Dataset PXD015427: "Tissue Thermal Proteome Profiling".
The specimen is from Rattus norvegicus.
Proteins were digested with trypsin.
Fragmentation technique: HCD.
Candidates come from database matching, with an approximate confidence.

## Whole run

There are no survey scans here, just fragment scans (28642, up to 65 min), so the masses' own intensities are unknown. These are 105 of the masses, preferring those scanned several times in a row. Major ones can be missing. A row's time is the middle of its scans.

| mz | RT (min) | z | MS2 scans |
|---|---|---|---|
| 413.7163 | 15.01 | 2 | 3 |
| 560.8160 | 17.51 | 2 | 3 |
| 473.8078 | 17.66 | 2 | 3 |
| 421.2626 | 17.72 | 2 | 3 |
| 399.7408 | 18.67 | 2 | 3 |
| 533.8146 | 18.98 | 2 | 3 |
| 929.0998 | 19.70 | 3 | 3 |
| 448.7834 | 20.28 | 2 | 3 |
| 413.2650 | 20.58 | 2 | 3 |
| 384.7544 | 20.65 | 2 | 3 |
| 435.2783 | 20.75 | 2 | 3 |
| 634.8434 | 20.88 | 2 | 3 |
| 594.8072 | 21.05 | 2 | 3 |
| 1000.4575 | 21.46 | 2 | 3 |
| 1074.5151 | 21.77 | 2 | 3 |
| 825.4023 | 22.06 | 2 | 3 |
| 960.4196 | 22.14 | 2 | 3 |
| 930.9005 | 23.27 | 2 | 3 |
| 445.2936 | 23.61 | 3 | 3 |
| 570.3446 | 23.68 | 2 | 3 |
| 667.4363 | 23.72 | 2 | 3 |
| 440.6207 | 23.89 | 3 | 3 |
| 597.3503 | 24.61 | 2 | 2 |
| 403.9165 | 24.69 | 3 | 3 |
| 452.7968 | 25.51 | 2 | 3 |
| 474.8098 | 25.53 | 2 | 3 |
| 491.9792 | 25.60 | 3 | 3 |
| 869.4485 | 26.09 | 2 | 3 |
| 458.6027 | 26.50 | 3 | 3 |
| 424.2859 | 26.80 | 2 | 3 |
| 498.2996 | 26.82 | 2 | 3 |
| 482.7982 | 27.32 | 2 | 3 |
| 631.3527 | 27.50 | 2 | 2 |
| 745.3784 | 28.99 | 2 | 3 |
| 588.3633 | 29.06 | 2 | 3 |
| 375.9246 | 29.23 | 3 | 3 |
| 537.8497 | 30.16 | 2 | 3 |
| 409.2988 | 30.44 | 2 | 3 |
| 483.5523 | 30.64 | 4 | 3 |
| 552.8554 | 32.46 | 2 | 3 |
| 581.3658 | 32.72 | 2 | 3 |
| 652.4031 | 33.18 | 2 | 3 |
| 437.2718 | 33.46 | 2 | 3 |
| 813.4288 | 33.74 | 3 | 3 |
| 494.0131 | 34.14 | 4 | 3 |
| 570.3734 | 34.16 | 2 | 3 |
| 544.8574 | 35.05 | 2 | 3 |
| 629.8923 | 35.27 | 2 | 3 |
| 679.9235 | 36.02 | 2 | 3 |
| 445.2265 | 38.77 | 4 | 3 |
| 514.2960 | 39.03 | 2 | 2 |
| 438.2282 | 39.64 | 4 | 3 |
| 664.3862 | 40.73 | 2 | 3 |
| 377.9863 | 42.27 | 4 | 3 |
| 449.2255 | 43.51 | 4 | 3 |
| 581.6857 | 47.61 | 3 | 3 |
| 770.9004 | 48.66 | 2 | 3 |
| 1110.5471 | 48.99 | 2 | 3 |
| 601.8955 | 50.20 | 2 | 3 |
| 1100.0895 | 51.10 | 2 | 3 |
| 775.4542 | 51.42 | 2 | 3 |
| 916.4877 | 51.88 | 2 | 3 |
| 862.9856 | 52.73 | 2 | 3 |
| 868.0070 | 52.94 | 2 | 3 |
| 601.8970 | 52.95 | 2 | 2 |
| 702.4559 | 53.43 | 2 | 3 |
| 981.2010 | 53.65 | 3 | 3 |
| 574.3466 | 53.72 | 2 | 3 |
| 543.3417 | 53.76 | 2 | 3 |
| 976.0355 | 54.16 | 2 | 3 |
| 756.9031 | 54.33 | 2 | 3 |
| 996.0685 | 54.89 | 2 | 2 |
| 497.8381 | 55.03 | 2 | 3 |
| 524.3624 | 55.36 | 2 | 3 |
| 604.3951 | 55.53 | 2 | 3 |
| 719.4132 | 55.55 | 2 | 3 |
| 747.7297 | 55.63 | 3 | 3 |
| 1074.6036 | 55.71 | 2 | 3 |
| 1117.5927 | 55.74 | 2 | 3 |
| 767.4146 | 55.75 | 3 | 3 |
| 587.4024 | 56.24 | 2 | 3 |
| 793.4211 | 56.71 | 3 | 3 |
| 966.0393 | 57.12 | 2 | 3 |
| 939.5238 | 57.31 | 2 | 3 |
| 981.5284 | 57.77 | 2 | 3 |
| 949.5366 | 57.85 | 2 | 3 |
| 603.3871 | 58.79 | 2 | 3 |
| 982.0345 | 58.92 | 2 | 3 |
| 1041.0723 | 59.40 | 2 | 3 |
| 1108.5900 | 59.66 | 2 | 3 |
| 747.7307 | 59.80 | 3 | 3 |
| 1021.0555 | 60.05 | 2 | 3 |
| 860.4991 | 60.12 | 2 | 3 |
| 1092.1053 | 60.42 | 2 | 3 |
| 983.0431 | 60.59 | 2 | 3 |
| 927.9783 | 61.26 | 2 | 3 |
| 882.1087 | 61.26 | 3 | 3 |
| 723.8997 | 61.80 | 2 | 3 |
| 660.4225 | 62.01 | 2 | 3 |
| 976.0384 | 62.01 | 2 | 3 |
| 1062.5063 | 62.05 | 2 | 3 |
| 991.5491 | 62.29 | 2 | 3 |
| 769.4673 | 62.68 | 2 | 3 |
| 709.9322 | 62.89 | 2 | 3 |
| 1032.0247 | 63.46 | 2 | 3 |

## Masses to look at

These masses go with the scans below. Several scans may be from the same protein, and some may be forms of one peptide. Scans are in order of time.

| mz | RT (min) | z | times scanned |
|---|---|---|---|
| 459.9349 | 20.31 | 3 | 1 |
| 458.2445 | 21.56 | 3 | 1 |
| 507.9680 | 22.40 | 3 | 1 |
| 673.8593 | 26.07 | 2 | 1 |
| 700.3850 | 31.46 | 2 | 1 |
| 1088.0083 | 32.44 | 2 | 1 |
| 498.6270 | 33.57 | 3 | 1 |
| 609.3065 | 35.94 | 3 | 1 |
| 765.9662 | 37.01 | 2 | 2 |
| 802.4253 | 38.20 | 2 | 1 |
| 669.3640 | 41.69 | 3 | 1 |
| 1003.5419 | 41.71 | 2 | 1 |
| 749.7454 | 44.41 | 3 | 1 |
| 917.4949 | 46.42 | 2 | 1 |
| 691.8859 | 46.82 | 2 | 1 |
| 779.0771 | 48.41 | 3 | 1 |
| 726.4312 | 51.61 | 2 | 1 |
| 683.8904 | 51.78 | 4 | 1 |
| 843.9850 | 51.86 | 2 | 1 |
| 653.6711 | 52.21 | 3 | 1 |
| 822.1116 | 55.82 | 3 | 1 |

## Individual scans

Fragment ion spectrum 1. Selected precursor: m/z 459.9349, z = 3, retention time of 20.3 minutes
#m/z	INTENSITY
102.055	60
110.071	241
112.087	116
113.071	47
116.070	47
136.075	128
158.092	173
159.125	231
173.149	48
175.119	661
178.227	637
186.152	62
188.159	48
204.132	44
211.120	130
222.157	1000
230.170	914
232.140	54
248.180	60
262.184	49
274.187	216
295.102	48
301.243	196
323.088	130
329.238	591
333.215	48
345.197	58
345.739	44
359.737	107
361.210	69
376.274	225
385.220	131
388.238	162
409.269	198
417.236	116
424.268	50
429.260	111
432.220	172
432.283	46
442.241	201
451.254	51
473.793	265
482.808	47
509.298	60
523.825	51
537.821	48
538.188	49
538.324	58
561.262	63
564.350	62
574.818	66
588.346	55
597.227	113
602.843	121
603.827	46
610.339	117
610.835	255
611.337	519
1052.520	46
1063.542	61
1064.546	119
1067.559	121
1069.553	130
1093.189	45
Interpreted peaks:
  230.170 intact tag
  175.119 y1
  473.793 b4++
  409.269 b3++
  158.092 y1-NH3
  432.220 y3
  112.087 Imm-R-NH3
  359.737 b2++
  361.210 b1
  561.262 y4
  509.298 y6++
  102.055 Imm-E
  538.324 b5++ isotope
  537.821 b5++
  333.215 a1
What it could be:
#1 [TMT6plex]-MK[TMT6plex]VEQER	98%

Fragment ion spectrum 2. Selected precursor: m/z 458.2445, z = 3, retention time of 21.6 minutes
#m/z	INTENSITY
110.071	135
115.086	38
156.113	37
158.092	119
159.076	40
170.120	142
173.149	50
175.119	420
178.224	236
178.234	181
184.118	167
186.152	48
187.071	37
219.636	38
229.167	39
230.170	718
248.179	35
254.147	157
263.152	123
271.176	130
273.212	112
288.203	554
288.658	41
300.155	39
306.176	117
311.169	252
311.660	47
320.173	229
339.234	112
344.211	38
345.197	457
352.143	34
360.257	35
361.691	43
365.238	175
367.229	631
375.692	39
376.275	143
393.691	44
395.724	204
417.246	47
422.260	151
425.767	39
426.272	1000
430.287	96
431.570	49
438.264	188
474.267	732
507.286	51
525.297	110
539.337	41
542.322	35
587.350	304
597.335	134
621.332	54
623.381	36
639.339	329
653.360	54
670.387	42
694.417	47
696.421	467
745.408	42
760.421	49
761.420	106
Interpreted peaks:
  474.267 y4
  230.170 intact tag
  367.229 b1
  288.203 y2
  175.119 y1
  639.339 b4
  587.350 y5
  311.169 b4-H2O++
  320.173 b4++
  438.264 b2
  184.118 b1++
  254.147 b3-H2O++
  110.071 Imm-H
  271.176 y2-NH3
  263.152 b3++
  158.092 y1-NH3
  339.234 a1
  525.297 b3
  621.332 b4-H2O
  507.286 b3-H2O
  417.246 y3
  311.660 b4-NH3++
  393.691 b5++
  670.387 y6-CH4SO
  159.076 internal AS
  300.155 internal LGE
  219.636 b2++
  187.071 internal GE
What it could be:
#1 [TMT6plex]-HASNM[Oxidation]LGELR	99%

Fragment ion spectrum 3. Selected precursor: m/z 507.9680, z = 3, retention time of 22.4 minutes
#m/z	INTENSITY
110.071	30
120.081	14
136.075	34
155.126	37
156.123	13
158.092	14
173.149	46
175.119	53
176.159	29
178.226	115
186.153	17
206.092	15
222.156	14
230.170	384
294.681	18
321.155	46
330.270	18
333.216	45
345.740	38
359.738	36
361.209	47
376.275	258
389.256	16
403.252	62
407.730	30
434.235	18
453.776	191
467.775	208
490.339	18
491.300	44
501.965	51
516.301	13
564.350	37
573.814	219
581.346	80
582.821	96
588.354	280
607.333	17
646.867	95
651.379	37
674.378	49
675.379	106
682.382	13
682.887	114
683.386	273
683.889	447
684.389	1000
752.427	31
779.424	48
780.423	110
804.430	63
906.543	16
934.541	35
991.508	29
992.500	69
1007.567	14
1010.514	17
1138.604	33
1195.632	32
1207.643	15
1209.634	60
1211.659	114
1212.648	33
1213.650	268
Interpreted peaks:
  230.170 intact tag
  588.354 y3
  376.275 y1
  573.814 b6++
  467.775 b4++
  581.346 y6++
  804.430 y5
  403.252 b3++
  501.965 precursor-H2O+++
  361.209 b1
  333.216 a1
  491.300 y2
  359.738 b2++
  934.541 b4
  294.681 y3++
  906.543 a4
  516.301 b5++
What it could be:
#1 [TMT6plex]-MK[TMT6plex]SEPDK[TMT6plex]	99%

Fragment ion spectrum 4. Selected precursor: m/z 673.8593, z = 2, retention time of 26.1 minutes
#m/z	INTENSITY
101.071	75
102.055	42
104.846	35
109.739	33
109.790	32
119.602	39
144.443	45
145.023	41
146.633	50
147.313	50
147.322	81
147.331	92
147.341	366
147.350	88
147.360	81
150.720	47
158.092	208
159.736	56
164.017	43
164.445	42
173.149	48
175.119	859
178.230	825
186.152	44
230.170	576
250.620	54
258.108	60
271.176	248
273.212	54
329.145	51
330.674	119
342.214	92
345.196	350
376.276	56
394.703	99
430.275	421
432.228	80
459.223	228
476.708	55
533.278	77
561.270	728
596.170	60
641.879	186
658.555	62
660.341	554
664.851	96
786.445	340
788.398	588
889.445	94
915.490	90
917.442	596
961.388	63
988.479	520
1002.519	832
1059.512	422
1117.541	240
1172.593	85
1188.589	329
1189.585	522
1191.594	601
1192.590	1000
Interpreted peaks:
  175.119 y1
  1002.519 y9
  561.270 b3
  917.442 b6
  788.398 b5
  230.170 intact tag
  660.341 b4
  988.479 b7
  1059.512 b8
  430.275 y4
  345.196 b1
  786.445 y7
  271.176 y2-NH3
  158.092 y1-NH3
  664.851 precursor-H2O++
  889.445 a6
  342.214 y3-NH3
  915.490 y8
  1172.593 b9
  432.228 b2
  533.278 a3
  101.071 Imm-Q
  258.108 internal QE
  329.145 internal QEA
  102.055 Imm-E
What it could be:
#1 [TMT6plex]-DSEVQEAALR	99%

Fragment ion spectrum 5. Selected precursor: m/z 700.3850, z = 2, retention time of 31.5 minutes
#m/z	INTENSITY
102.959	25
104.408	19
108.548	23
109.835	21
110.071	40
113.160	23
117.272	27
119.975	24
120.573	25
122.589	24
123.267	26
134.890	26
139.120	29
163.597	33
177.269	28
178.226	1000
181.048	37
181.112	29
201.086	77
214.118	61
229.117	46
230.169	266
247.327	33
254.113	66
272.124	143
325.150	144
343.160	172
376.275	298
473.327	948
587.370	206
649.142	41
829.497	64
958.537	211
Interpreted peaks:
  473.327 y2
  376.275 y1
  230.169 intact tag
  958.537 y6
  587.370 y3
  343.160 b4
  325.150 b4-H2O
  272.124 b3
  201.086 b2
  254.113 b3-H2O
  829.497 y5
  214.118 internal AAA
  229.117 internal VE
What it could be:
#1 EAAAVEELNPK[TMT6plex]	99%

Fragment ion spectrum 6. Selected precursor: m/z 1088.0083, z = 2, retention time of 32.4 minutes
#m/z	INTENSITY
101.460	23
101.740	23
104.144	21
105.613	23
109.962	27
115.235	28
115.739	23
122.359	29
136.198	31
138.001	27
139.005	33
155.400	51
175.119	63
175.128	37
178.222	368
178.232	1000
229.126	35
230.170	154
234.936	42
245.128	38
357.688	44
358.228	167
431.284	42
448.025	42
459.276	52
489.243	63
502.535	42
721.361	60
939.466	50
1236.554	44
Interpreted peaks:
  358.228 b1
  230.170 intact tag
  175.119 y1
  489.243 y4-NH3
  721.361 y6
  459.276 b2
  939.466 b6
  1236.554 y10
  431.284 a2
  245.128 y2-NH3
What it could be:
#1 [TMT6plex]-QTYTTDEQEETNPFSR	90%

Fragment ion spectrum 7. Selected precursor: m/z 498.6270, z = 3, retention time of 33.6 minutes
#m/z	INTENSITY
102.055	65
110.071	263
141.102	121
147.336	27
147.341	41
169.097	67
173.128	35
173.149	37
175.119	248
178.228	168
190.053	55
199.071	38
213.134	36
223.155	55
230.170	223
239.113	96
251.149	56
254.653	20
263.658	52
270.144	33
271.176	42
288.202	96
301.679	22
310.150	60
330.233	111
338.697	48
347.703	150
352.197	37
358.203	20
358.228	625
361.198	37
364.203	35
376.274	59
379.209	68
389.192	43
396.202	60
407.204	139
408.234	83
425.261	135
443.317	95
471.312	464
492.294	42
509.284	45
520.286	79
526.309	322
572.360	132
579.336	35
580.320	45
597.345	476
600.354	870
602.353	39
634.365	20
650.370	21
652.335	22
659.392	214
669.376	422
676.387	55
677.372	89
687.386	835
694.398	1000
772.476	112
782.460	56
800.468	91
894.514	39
Interpreted peaks:
  694.398 y6
  600.354 b3
  687.386 b4
  358.228 b1
  597.345 y5
  471.312 b2
  669.376 b4-H2O
  526.309 y4
  110.071 Imm-H
  175.119 y1
  230.170 intact tag
  659.392 a4
  347.703 y6++
  407.204 internal PATH
  425.261 y3
  572.360 a3
  141.102 internal PA-CO
  772.476 a5
  330.233 a1
  239.113 internal TH
  288.202 y2
  443.317 a2
  800.468 b5
  677.372 y6-NH3
  408.234 y3-NH3
  520.286 internal PATHI
  169.097 internal PA
  102.055 Imm-E
  310.150 internal ATH
  251.149 internal HI
  782.460 b5-H2O
  676.387 y6-H2O
  223.155 internal HI-CO
  263.658 y4++
  338.697 y6-H2O++
  580.320 y5-NH3
  509.284 y4-NH3
  271.176 y2-NH3
  894.514 y8
  352.197 internal THI
  213.134 y3++
  579.336 y5-H2O
  270.144 internal PAT
  254.653 y4-H2O++
What it could be:
#1 [TMT6plex]-QLESLPATHIR	99%

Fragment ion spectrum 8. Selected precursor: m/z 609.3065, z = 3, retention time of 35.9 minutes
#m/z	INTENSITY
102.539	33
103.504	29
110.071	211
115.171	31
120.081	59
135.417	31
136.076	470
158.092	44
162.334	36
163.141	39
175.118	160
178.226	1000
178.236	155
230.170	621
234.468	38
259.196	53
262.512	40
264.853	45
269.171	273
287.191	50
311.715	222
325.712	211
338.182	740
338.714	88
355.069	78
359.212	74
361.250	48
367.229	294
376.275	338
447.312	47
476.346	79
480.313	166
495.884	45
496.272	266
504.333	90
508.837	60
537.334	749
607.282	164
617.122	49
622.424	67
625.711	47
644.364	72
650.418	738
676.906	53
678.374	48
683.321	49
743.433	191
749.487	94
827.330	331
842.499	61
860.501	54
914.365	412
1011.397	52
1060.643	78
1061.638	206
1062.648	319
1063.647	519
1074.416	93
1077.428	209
Interpreted peaks:
  537.334 b3
  338.182 y2
  650.418 b4
  230.170 intact tag
  136.076 Imm-Y
  914.365 y8
  827.330 y7
  367.229 b1
  269.171 b3++
  325.712 b4++
  110.071 Imm-H
  1077.428 y9
  480.313 b2
  607.282 y5
  175.118 y1
  749.487 b5
  622.424 a4
  158.092 y1-NH3
What it could be:
#1 [TMT6plex]-HIGLVYSGM[Dioxidation]GPDYR	90%

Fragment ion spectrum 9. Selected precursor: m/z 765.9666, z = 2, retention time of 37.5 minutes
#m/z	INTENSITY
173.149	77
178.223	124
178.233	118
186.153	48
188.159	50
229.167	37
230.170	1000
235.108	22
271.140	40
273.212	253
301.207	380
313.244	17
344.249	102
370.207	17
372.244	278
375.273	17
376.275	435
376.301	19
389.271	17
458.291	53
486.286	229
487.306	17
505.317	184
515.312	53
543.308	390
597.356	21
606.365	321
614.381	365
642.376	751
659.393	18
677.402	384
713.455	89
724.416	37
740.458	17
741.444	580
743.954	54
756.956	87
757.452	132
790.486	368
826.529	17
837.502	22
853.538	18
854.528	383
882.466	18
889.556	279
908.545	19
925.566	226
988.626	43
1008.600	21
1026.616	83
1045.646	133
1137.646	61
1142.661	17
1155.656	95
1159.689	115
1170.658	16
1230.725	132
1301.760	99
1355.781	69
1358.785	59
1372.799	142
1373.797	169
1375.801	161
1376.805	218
Interpreted peaks:
  230.170 intact tag
  642.376 b5
  741.444 b6
  376.275 y1
  543.308 b4
  677.402 y4
  854.528 b7
  301.207 b1
  790.486 y5
  614.381 a5
  606.365 y3
  889.556 y6
  372.244 b2
  273.212 a1
  486.286 b3
  925.566 b8
  505.317 y2
  1045.646 y8
  757.452 precursor-NH3++
  1230.725 y10
  1159.689 y9
  344.249 a2
  1155.656 b10
  756.956 precursor-H2O++
  1026.616 b9
  1137.646 b10-H2O
  458.291 a3
  515.312 a4
  988.626 y7
  271.140 internal NGV
  724.416 b6-NH3
  837.502 b7-NH3
  1008.600 b9-H2O
  908.545 b8-NH3
  659.393 y4-H2O
  487.306 y2-H2O
  1142.661 y9-NH3
  370.207 internal NGVV
  826.529 a7
What it could be:
#1 [TMT6plex]-AANGVVLATEK[TMT6plex]	99%

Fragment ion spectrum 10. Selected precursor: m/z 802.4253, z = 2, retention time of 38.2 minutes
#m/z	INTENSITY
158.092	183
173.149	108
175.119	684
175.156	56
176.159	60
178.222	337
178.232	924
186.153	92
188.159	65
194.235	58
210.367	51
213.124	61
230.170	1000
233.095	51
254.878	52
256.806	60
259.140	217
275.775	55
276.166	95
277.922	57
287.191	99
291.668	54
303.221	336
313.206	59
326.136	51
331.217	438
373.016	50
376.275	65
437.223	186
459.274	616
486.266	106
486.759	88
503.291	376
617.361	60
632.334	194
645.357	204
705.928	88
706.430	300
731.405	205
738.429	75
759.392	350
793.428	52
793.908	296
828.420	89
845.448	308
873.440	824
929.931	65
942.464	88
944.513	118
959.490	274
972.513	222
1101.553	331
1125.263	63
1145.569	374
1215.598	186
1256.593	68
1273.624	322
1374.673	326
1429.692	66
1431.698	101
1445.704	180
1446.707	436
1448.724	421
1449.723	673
Interpreted peaks:
  230.170 intact tag
  873.440 b5
  175.119 y1
  459.274 b2
  331.217 b1
  503.291 y4
  1145.569 y9
  759.392 b4
  303.221 a1
  1101.553 b7
  1273.624 y10
  845.448 y7
  793.908 precursor-NH3++
  959.490 y8
  972.513 b6
  259.140 y2-NH3
  731.405 y6
  645.357 b3
  632.334 y5
  1215.598 b8
  158.092 y1-NH3
  944.513 a6
  486.266 y4-NH3
  276.166 y2
  828.420 y7-NH3
  942.464 y8-NH3
  1256.593 y10-NH3
  617.361 a3
What it could be:
#1 [TMT6plex]-TQWNNVENLTR	99%

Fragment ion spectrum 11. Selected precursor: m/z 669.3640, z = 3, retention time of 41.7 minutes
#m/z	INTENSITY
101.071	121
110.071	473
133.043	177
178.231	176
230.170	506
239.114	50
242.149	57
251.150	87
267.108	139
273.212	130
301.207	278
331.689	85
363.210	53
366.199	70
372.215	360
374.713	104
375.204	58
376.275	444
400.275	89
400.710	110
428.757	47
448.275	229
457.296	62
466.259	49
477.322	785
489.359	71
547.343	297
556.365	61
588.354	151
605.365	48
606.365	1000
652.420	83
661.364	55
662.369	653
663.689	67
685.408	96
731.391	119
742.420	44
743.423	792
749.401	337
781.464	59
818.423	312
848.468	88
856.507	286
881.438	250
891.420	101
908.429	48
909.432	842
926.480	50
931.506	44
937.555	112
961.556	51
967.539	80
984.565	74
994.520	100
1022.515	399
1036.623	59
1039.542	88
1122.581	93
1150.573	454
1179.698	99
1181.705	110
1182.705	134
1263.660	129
Interpreted peaks:
  606.365 y3
  909.432 b6
  743.423 y4
  477.322 y2
  662.369 b4
  230.170 intact tag
  110.071 Imm-H
  1150.573 b8
  376.275 y1
  1022.515 b7
  372.215 y4++
  749.401 b5
  547.343 b3
  856.507 y5
  301.207 b1
  881.438 a6
  448.275 b2
  133.043 Imm-C(cam)
  588.354 y3-H2O
  267.108 internal HE
  273.212 a1
  1263.660 b9
  101.071 Imm-Q
  731.391 b5-H2O
  891.420 b6-H2O
  994.520 a7
  1122.581 a8
  251.150 internal LH
  967.539 y6-NH3
  984.565 y6
  663.689 precursor-NH3+++
  242.149 internal LQ
  363.210 y4-H2O++
  239.114 internal HE-CO
  428.757 y5++
What it could be:
#1 [TMT6plex]-AFVDSC[Carbamidomethyl]LQLHETK[TMT6plex]	99%

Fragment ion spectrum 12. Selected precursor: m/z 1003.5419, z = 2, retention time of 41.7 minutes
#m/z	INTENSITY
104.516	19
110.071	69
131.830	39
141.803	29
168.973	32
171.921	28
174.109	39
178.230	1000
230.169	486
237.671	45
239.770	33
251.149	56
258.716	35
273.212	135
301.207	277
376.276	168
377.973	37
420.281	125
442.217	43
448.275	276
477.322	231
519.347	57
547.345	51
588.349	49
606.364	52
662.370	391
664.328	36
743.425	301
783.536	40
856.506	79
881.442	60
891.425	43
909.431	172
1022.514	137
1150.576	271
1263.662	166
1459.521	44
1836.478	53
Same neutral mass as scan 11, at another charge and at about the same time. Recurring here: scan 11's b7, b8, b9, y1, y2, y3, y4 and y5.
Interpreted peaks:
  230.169 intact tag
  662.370 b4
  743.425 y4
  301.207 b1
  448.275 b2
  1150.576 b8
  477.322 y2
  909.431 b6
  376.276 y1
  1263.662 b9
  1022.514 b7
  273.212 a1
  420.281 a2
  856.506 y5
  110.071 Imm-H
  881.442 a6
  519.347 a3
  251.149 internal LH
  606.364 y3
  547.345 b3
  588.349 y3-H2O
  891.425 b6-H2O
What it could be:
#1 [TMT6plex]-AFVDSC[Carbamidomethyl]LQLHETK[TMT6plex]	99%

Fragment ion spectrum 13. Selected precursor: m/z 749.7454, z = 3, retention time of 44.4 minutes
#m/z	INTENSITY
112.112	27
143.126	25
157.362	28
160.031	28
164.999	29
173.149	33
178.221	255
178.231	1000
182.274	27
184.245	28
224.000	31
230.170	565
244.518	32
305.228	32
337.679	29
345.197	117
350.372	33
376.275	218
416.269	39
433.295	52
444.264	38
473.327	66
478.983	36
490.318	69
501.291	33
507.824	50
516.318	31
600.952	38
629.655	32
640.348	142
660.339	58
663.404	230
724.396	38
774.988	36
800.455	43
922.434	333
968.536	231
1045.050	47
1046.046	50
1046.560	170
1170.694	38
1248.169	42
Interpreted peaks:
  230.170 intact tag
  922.434 b6
  968.536 y6
  663.404 y7++
  376.275 y1
  640.348 b7++
  345.197 b1
  490.318 y2
  660.339 b4
  800.455 y4
  416.269 a2
  724.396 b9++
  444.264 b2
What it could be:
#1 [TMT6plex]-DVSEFDK[TMT6plex]PAFYNK[TMT6plex]	99%

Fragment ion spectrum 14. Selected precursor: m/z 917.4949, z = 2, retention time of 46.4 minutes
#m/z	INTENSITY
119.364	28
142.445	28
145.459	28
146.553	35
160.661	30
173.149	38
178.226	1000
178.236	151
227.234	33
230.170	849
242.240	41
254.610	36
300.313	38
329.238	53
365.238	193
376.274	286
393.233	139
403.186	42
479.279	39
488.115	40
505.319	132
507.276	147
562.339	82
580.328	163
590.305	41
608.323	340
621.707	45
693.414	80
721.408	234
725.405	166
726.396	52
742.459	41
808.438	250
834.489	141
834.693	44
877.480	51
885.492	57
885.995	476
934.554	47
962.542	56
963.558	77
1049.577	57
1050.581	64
Interpreted peaks:
  230.170 intact tag
  608.323 b3
  376.274 y1
  808.438 y5-CH4SO
  721.408 b4
  365.238 a1
  725.405 y4
  580.328 a3
  507.276 b2
  834.489 b5
  393.233 b1
  505.319 y2
  562.339 y3
  693.414 a4
  1050.581 y7-CH4SO isotope
  1049.577 y7-CH4SO
  885.492 precursor-CH4SO++
  962.542 b6
  934.554 a6
  590.305 b3-H2O
  479.279 a2
What it could be:
#1 [TMT6plex]-YNTILQM[Oxidation]YGEK[TMT6plex]	99%

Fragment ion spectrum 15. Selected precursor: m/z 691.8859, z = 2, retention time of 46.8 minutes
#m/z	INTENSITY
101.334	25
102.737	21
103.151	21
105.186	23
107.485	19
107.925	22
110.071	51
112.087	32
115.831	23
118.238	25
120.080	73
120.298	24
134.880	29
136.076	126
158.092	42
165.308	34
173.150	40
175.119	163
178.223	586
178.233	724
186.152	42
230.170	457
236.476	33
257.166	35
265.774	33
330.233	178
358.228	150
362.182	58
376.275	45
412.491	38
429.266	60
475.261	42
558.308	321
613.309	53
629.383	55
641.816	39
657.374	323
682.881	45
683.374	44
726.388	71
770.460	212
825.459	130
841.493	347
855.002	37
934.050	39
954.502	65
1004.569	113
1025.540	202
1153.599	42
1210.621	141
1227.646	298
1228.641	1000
Interpreted peaks:
  230.170 intact tag
  841.493 b6
  657.374 b4
  558.308 b3
  770.460 b5
  1025.540 y9
  330.233 a1
  175.119 y1
  358.228 b1
  825.459 y7
  136.076 Imm-Y
  1004.569 b7
  120.080 Imm-F
  726.388 y6
  954.502 y8
  429.266 b2
  362.182 y3-NH3
  629.383 a4
  613.309 y5
  682.881 precursor-H2O++
  683.374 precursor-NH3++
  158.092 y1-NH3
  112.087 Imm-R-NH3
What it could be:
#1 [TMT6plex]-QAEVIAYFGR	99%

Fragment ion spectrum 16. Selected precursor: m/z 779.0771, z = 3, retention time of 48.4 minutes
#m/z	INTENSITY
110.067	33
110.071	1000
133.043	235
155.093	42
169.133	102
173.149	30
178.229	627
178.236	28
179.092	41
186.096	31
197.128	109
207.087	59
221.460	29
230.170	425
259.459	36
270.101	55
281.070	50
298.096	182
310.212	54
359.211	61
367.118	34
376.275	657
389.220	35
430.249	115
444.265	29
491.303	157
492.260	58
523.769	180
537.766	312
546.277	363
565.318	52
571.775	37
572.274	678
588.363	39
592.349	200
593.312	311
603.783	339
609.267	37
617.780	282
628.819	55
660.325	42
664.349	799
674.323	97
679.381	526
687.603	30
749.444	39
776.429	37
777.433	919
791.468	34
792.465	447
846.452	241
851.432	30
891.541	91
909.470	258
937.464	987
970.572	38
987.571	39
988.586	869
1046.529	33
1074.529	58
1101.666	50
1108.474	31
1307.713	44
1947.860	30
Interpreted peaks:
  110.071 Imm-H
  937.464 b6
  777.433 b5
  988.586 y7
  664.349 b4
  376.275 y1
  679.381 y4
  792.465 y5
  230.170 intact tag
  537.766 b7++
  593.312 b3
  617.780 b8++
  909.470 a6
  133.043 Imm-C(cam)
  592.349 y3
  298.096 internal C[Carbamidomethyl]H
  491.303 y2
  430.249 b2
  197.128 internal PV
  169.133 internal PV-CO
  674.323 b9++
  891.541 y6
  359.211 b1
  1074.529 b7
  270.101 internal C[Carbamidomethyl]H-CO
  310.212 internal LPV
  565.318 a3
  1101.666 y8
  970.572 y7-H2O
  1046.529 a7
What it could be:
#1 [TMT6plex]-EAYALC[Carbamidomethyl]HC[Carbamidomethyl]LPVLSTDK[TMT6plex]	99%

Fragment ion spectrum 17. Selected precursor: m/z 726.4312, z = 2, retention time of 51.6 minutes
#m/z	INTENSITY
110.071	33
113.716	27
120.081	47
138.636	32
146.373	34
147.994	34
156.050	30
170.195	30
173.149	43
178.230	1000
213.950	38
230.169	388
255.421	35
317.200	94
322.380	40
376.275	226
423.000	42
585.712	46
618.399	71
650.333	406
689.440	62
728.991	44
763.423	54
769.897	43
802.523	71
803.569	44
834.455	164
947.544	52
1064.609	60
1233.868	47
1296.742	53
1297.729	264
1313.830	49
Interpreted peaks:
  650.333 b4
  230.169 intact tag
  376.275 y1
  834.455 b6
  317.200 b1
  802.523 y5
  618.399 y3
  689.440 y4
  1064.609 y7
  763.423 b5
  947.544 b7
  120.081 Imm-F
What it could be:
#1 [TMT6plex]-SAFDIALEK[TMT6plex]	99%

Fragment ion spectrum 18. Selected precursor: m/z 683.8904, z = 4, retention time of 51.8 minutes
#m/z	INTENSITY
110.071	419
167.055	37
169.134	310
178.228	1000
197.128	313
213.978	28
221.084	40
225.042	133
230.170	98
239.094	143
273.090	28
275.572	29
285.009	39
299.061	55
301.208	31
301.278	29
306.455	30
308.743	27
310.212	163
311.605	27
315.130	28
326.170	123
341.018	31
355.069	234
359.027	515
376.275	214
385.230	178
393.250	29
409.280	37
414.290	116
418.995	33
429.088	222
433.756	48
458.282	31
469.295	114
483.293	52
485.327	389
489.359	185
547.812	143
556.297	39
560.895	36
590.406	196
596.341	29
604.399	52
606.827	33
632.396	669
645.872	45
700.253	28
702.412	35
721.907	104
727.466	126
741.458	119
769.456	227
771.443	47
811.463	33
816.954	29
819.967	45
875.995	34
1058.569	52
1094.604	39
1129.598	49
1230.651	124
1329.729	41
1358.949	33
Interpreted peaks:
  632.396 b4
  110.071 Imm-H
  485.327 b3
  197.128 internal PV
  169.134 internal PV-CO
  769.456 b5
  376.275 y1
  590.406 y3
  489.359 y2
  385.230 b5++
  310.212 internal PVL
  547.812 b8++
  727.466 y4
  1230.651 y9
  326.170 internal PVE
  741.458 a5
  414.290 b2
  721.907 y11++
  230.170 intact tag
  483.293 b7++
  604.399 a4
  1058.569 y7
  1129.598 y8
  433.756 b6++
  771.443 y12++
  645.872 b10++
  819.967 y13++
  1329.729 y10
  1094.604 b8
  556.297 y8-H2O++
  409.280 internal PVLV
  702.412 b11++
  606.827 y9-H2O++
  301.208 b1
  596.341 b9++
What it could be:
#1 [TMT6plex]-ALAFHPVEPVLVTASEDHTLK[TMT6plex]	99%

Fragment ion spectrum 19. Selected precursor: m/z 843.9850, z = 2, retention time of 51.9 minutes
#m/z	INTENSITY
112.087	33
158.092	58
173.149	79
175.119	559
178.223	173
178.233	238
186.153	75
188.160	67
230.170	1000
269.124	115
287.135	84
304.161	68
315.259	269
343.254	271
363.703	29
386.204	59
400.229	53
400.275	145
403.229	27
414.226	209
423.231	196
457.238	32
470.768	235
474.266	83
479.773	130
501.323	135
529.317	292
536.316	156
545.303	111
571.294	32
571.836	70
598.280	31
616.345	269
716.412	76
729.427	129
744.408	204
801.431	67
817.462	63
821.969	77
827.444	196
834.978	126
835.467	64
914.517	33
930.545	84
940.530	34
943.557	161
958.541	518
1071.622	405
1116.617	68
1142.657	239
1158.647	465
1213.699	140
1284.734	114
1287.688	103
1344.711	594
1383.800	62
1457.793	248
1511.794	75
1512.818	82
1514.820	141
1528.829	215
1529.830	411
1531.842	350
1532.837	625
Interpreted peaks:
  230.170 intact tag
  1344.711 y13
  175.119 y1
  958.541 b7
  1158.647 y11
  1071.622 b8
  529.317 b3
  343.254 b1
  315.259 a1
  616.345 b4
  1142.657 b9
  744.408 b5
  827.444 b6-H2O
  943.557 y9
  536.316 y10++
  400.275 b2
  1213.699 b10
  501.323 a3
  729.427 y7
  834.978 precursor-H2O++
  1284.734 b11
  545.303 y5
  1287.688 y12
  287.135 y2-NH3
  930.545 a7
  474.266 y4
  716.412 a5
  304.161 y2
  835.467 precursor-NH3++
  1383.800 b12
  386.204 y3-NH3
  158.092 y1-NH3
  940.530 b7-H2O
  112.087 Imm-R-NH3
  457.238 y4-NH3
  403.229 y3
What it could be:
#1 [TMT6plex]-LGESQTLLAAAVER	99%

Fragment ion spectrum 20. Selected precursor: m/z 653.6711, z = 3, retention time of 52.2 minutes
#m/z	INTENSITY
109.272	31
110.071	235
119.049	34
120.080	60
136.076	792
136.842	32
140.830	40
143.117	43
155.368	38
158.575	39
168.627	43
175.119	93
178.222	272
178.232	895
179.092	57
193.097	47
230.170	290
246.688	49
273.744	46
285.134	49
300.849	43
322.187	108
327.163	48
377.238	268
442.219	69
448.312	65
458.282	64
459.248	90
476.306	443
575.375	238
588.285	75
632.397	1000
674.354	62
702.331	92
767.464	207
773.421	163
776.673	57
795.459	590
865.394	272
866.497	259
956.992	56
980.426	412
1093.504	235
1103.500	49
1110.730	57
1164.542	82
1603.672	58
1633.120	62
Interpreted peaks:
  632.397 b4
  136.076 Imm-Y
  795.459 b5
  476.306 b2
  980.426 y7
  230.170 intact tag
  865.394 y6
  377.238 b1
  866.497 b6
  575.375 b3
  110.071 Imm-H
  1093.504 y8
  767.464 a5
  322.187 y2
  175.119 y1
  702.331 y5
  459.248 y3
  1164.542 y9
  588.285 y4
  442.219 y3-NH3
  448.312 a2
  120.080 Imm-F
  285.134 internal HF
What it could be:
#1 [TMT6plex]-FVVGYALDYNEHFR	99%

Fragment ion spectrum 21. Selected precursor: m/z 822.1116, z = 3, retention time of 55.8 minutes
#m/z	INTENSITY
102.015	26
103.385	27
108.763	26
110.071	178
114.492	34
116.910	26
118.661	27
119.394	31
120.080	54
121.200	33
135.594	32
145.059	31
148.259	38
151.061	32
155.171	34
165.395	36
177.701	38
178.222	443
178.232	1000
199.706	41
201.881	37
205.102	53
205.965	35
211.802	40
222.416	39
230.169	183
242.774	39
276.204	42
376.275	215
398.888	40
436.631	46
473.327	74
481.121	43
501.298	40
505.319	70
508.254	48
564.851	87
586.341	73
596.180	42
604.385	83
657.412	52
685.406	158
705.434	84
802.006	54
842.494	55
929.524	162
Interpreted peaks:
  376.275 y1
  230.169 intact tag
  110.071 Imm-H
  929.524 y6
  685.406 b4
  705.434 y4
  604.385 y3
  586.341 b3
  505.319 y2
  842.494 y5
  120.080 Imm-F
  657.412 a4
What it could be:
#1 [TMT6plex]-NIEVM[Oxidation]NSFELLSHTVEK[TMT6plex]	99%

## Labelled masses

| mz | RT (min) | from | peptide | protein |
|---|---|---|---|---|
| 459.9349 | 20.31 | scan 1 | [TMT6plex]-MK[TMT6plex]VEQER | Tmf1 |
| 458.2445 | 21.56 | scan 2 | [TMT6plex]-HASNM[Oxidation]LGELR | Vps35 |
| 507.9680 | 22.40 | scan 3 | [TMT6plex]-MK[TMT6plex]SEPDK[TMT6plex] | Nap1l4 |
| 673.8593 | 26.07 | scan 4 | [TMT6plex]-DSEVQEAALR | Tmf1 |
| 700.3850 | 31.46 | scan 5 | EAAAVEELNPK[TMT6plex] | Nap1l4 |
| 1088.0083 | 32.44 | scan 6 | [TMT6plex]-QTYTTDEQEETNPFSR | Sgo2 |
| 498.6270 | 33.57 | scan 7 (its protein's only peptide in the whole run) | [TMT6plex]-QLESLPATHIR | Mta1 (rests on one peptide) |
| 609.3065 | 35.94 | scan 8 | [TMT6plex]-HIGLVYSGM[Dioxidation]GPDYR | Psma2 |
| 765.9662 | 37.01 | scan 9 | [TMT6plex]-AANGVVLATEK[TMT6plex] | Psma2 |
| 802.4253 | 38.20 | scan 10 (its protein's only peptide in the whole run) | [TMT6plex]-TQWNNVENLTR | Nectin3 (rests on one peptide) |
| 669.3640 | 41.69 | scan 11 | [TMT6plex]-AFVDSC[Carbamidomethyl]LQLHETK[TMT6plex] | Acadl |
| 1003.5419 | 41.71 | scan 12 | [TMT6plex]-AFVDSC[Carbamidomethyl]LQLHETK[TMT6plex] | Acadl |
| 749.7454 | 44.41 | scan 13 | [TMT6plex]-DVSEFDK[TMT6plex]PAFYNK[TMT6plex] | Sgo2 |
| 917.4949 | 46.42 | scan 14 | [TMT6plex]-YNTILQM[Oxidation]YGEK[TMT6plex] | Tmf1 |
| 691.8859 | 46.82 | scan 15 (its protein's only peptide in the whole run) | [TMT6plex]-QAEVIAYFGR | Wdr35 (rests on one peptide) |
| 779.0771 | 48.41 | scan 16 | [TMT6plex]-EAYALC[Carbamidomethyl]HC[Carbamidomethyl]LPVLSTDK[TMT6plex] | Cops6 |
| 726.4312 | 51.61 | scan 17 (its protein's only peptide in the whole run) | [TMT6plex]-SAFDIALEK[TMT6plex] | Gabpb2 (rests on one peptide) |
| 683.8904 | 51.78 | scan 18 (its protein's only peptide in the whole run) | [TMT6plex]-ALAFHPVEPVLVTASEDHTLK[TMT6plex] | Strn3 (rests on one peptide) |
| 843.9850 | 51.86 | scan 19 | [TMT6plex]-LGESQTLLAAAVER | Tmf1 |
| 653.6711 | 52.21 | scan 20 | [TMT6plex]-FVVGYALDYNEHFR | Hprt1 |
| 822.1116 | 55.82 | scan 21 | [TMT6plex]-NIEVM[Oxidation]NSFELLSHTVEK[TMT6plex] | Cops6 |

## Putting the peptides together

- Scans 1, 4, 14 and 19: 4 peptides of TATA element modulatory factor 1 (Tmf1, A0A0G2JZ48). These scans cover residues 675-684, 797-810, 897-903 and 1049-1059 of its 1095 residues.
- Scans 3 and 5: 2 peptides of Nucleosome assembly protein 1-like 4 (Nap1l4, Q5U2Z3). These scans cover residues 147-157 and 227-233 of its 386 residues.
- Scans 6 and 13: 2 peptides of Shugoshin 2 (Sgo2, D3ZWI4). These scans cover residues 479-494 and 737-749 of its 1163 residues.
- Scans 8 and 9: 2 peptides of Proteasome subunit alpha type-2 (Psma2, P17220). These scans cover residues 40-50 and 71-84 of its 234 residues.
- Scans 16 and 21: 2 peptides of COP9 signalosome complex subunit 6 (Cops6, A0ABK0LM17). These scans cover residues 126-142 and 305-320 of its 377 residues.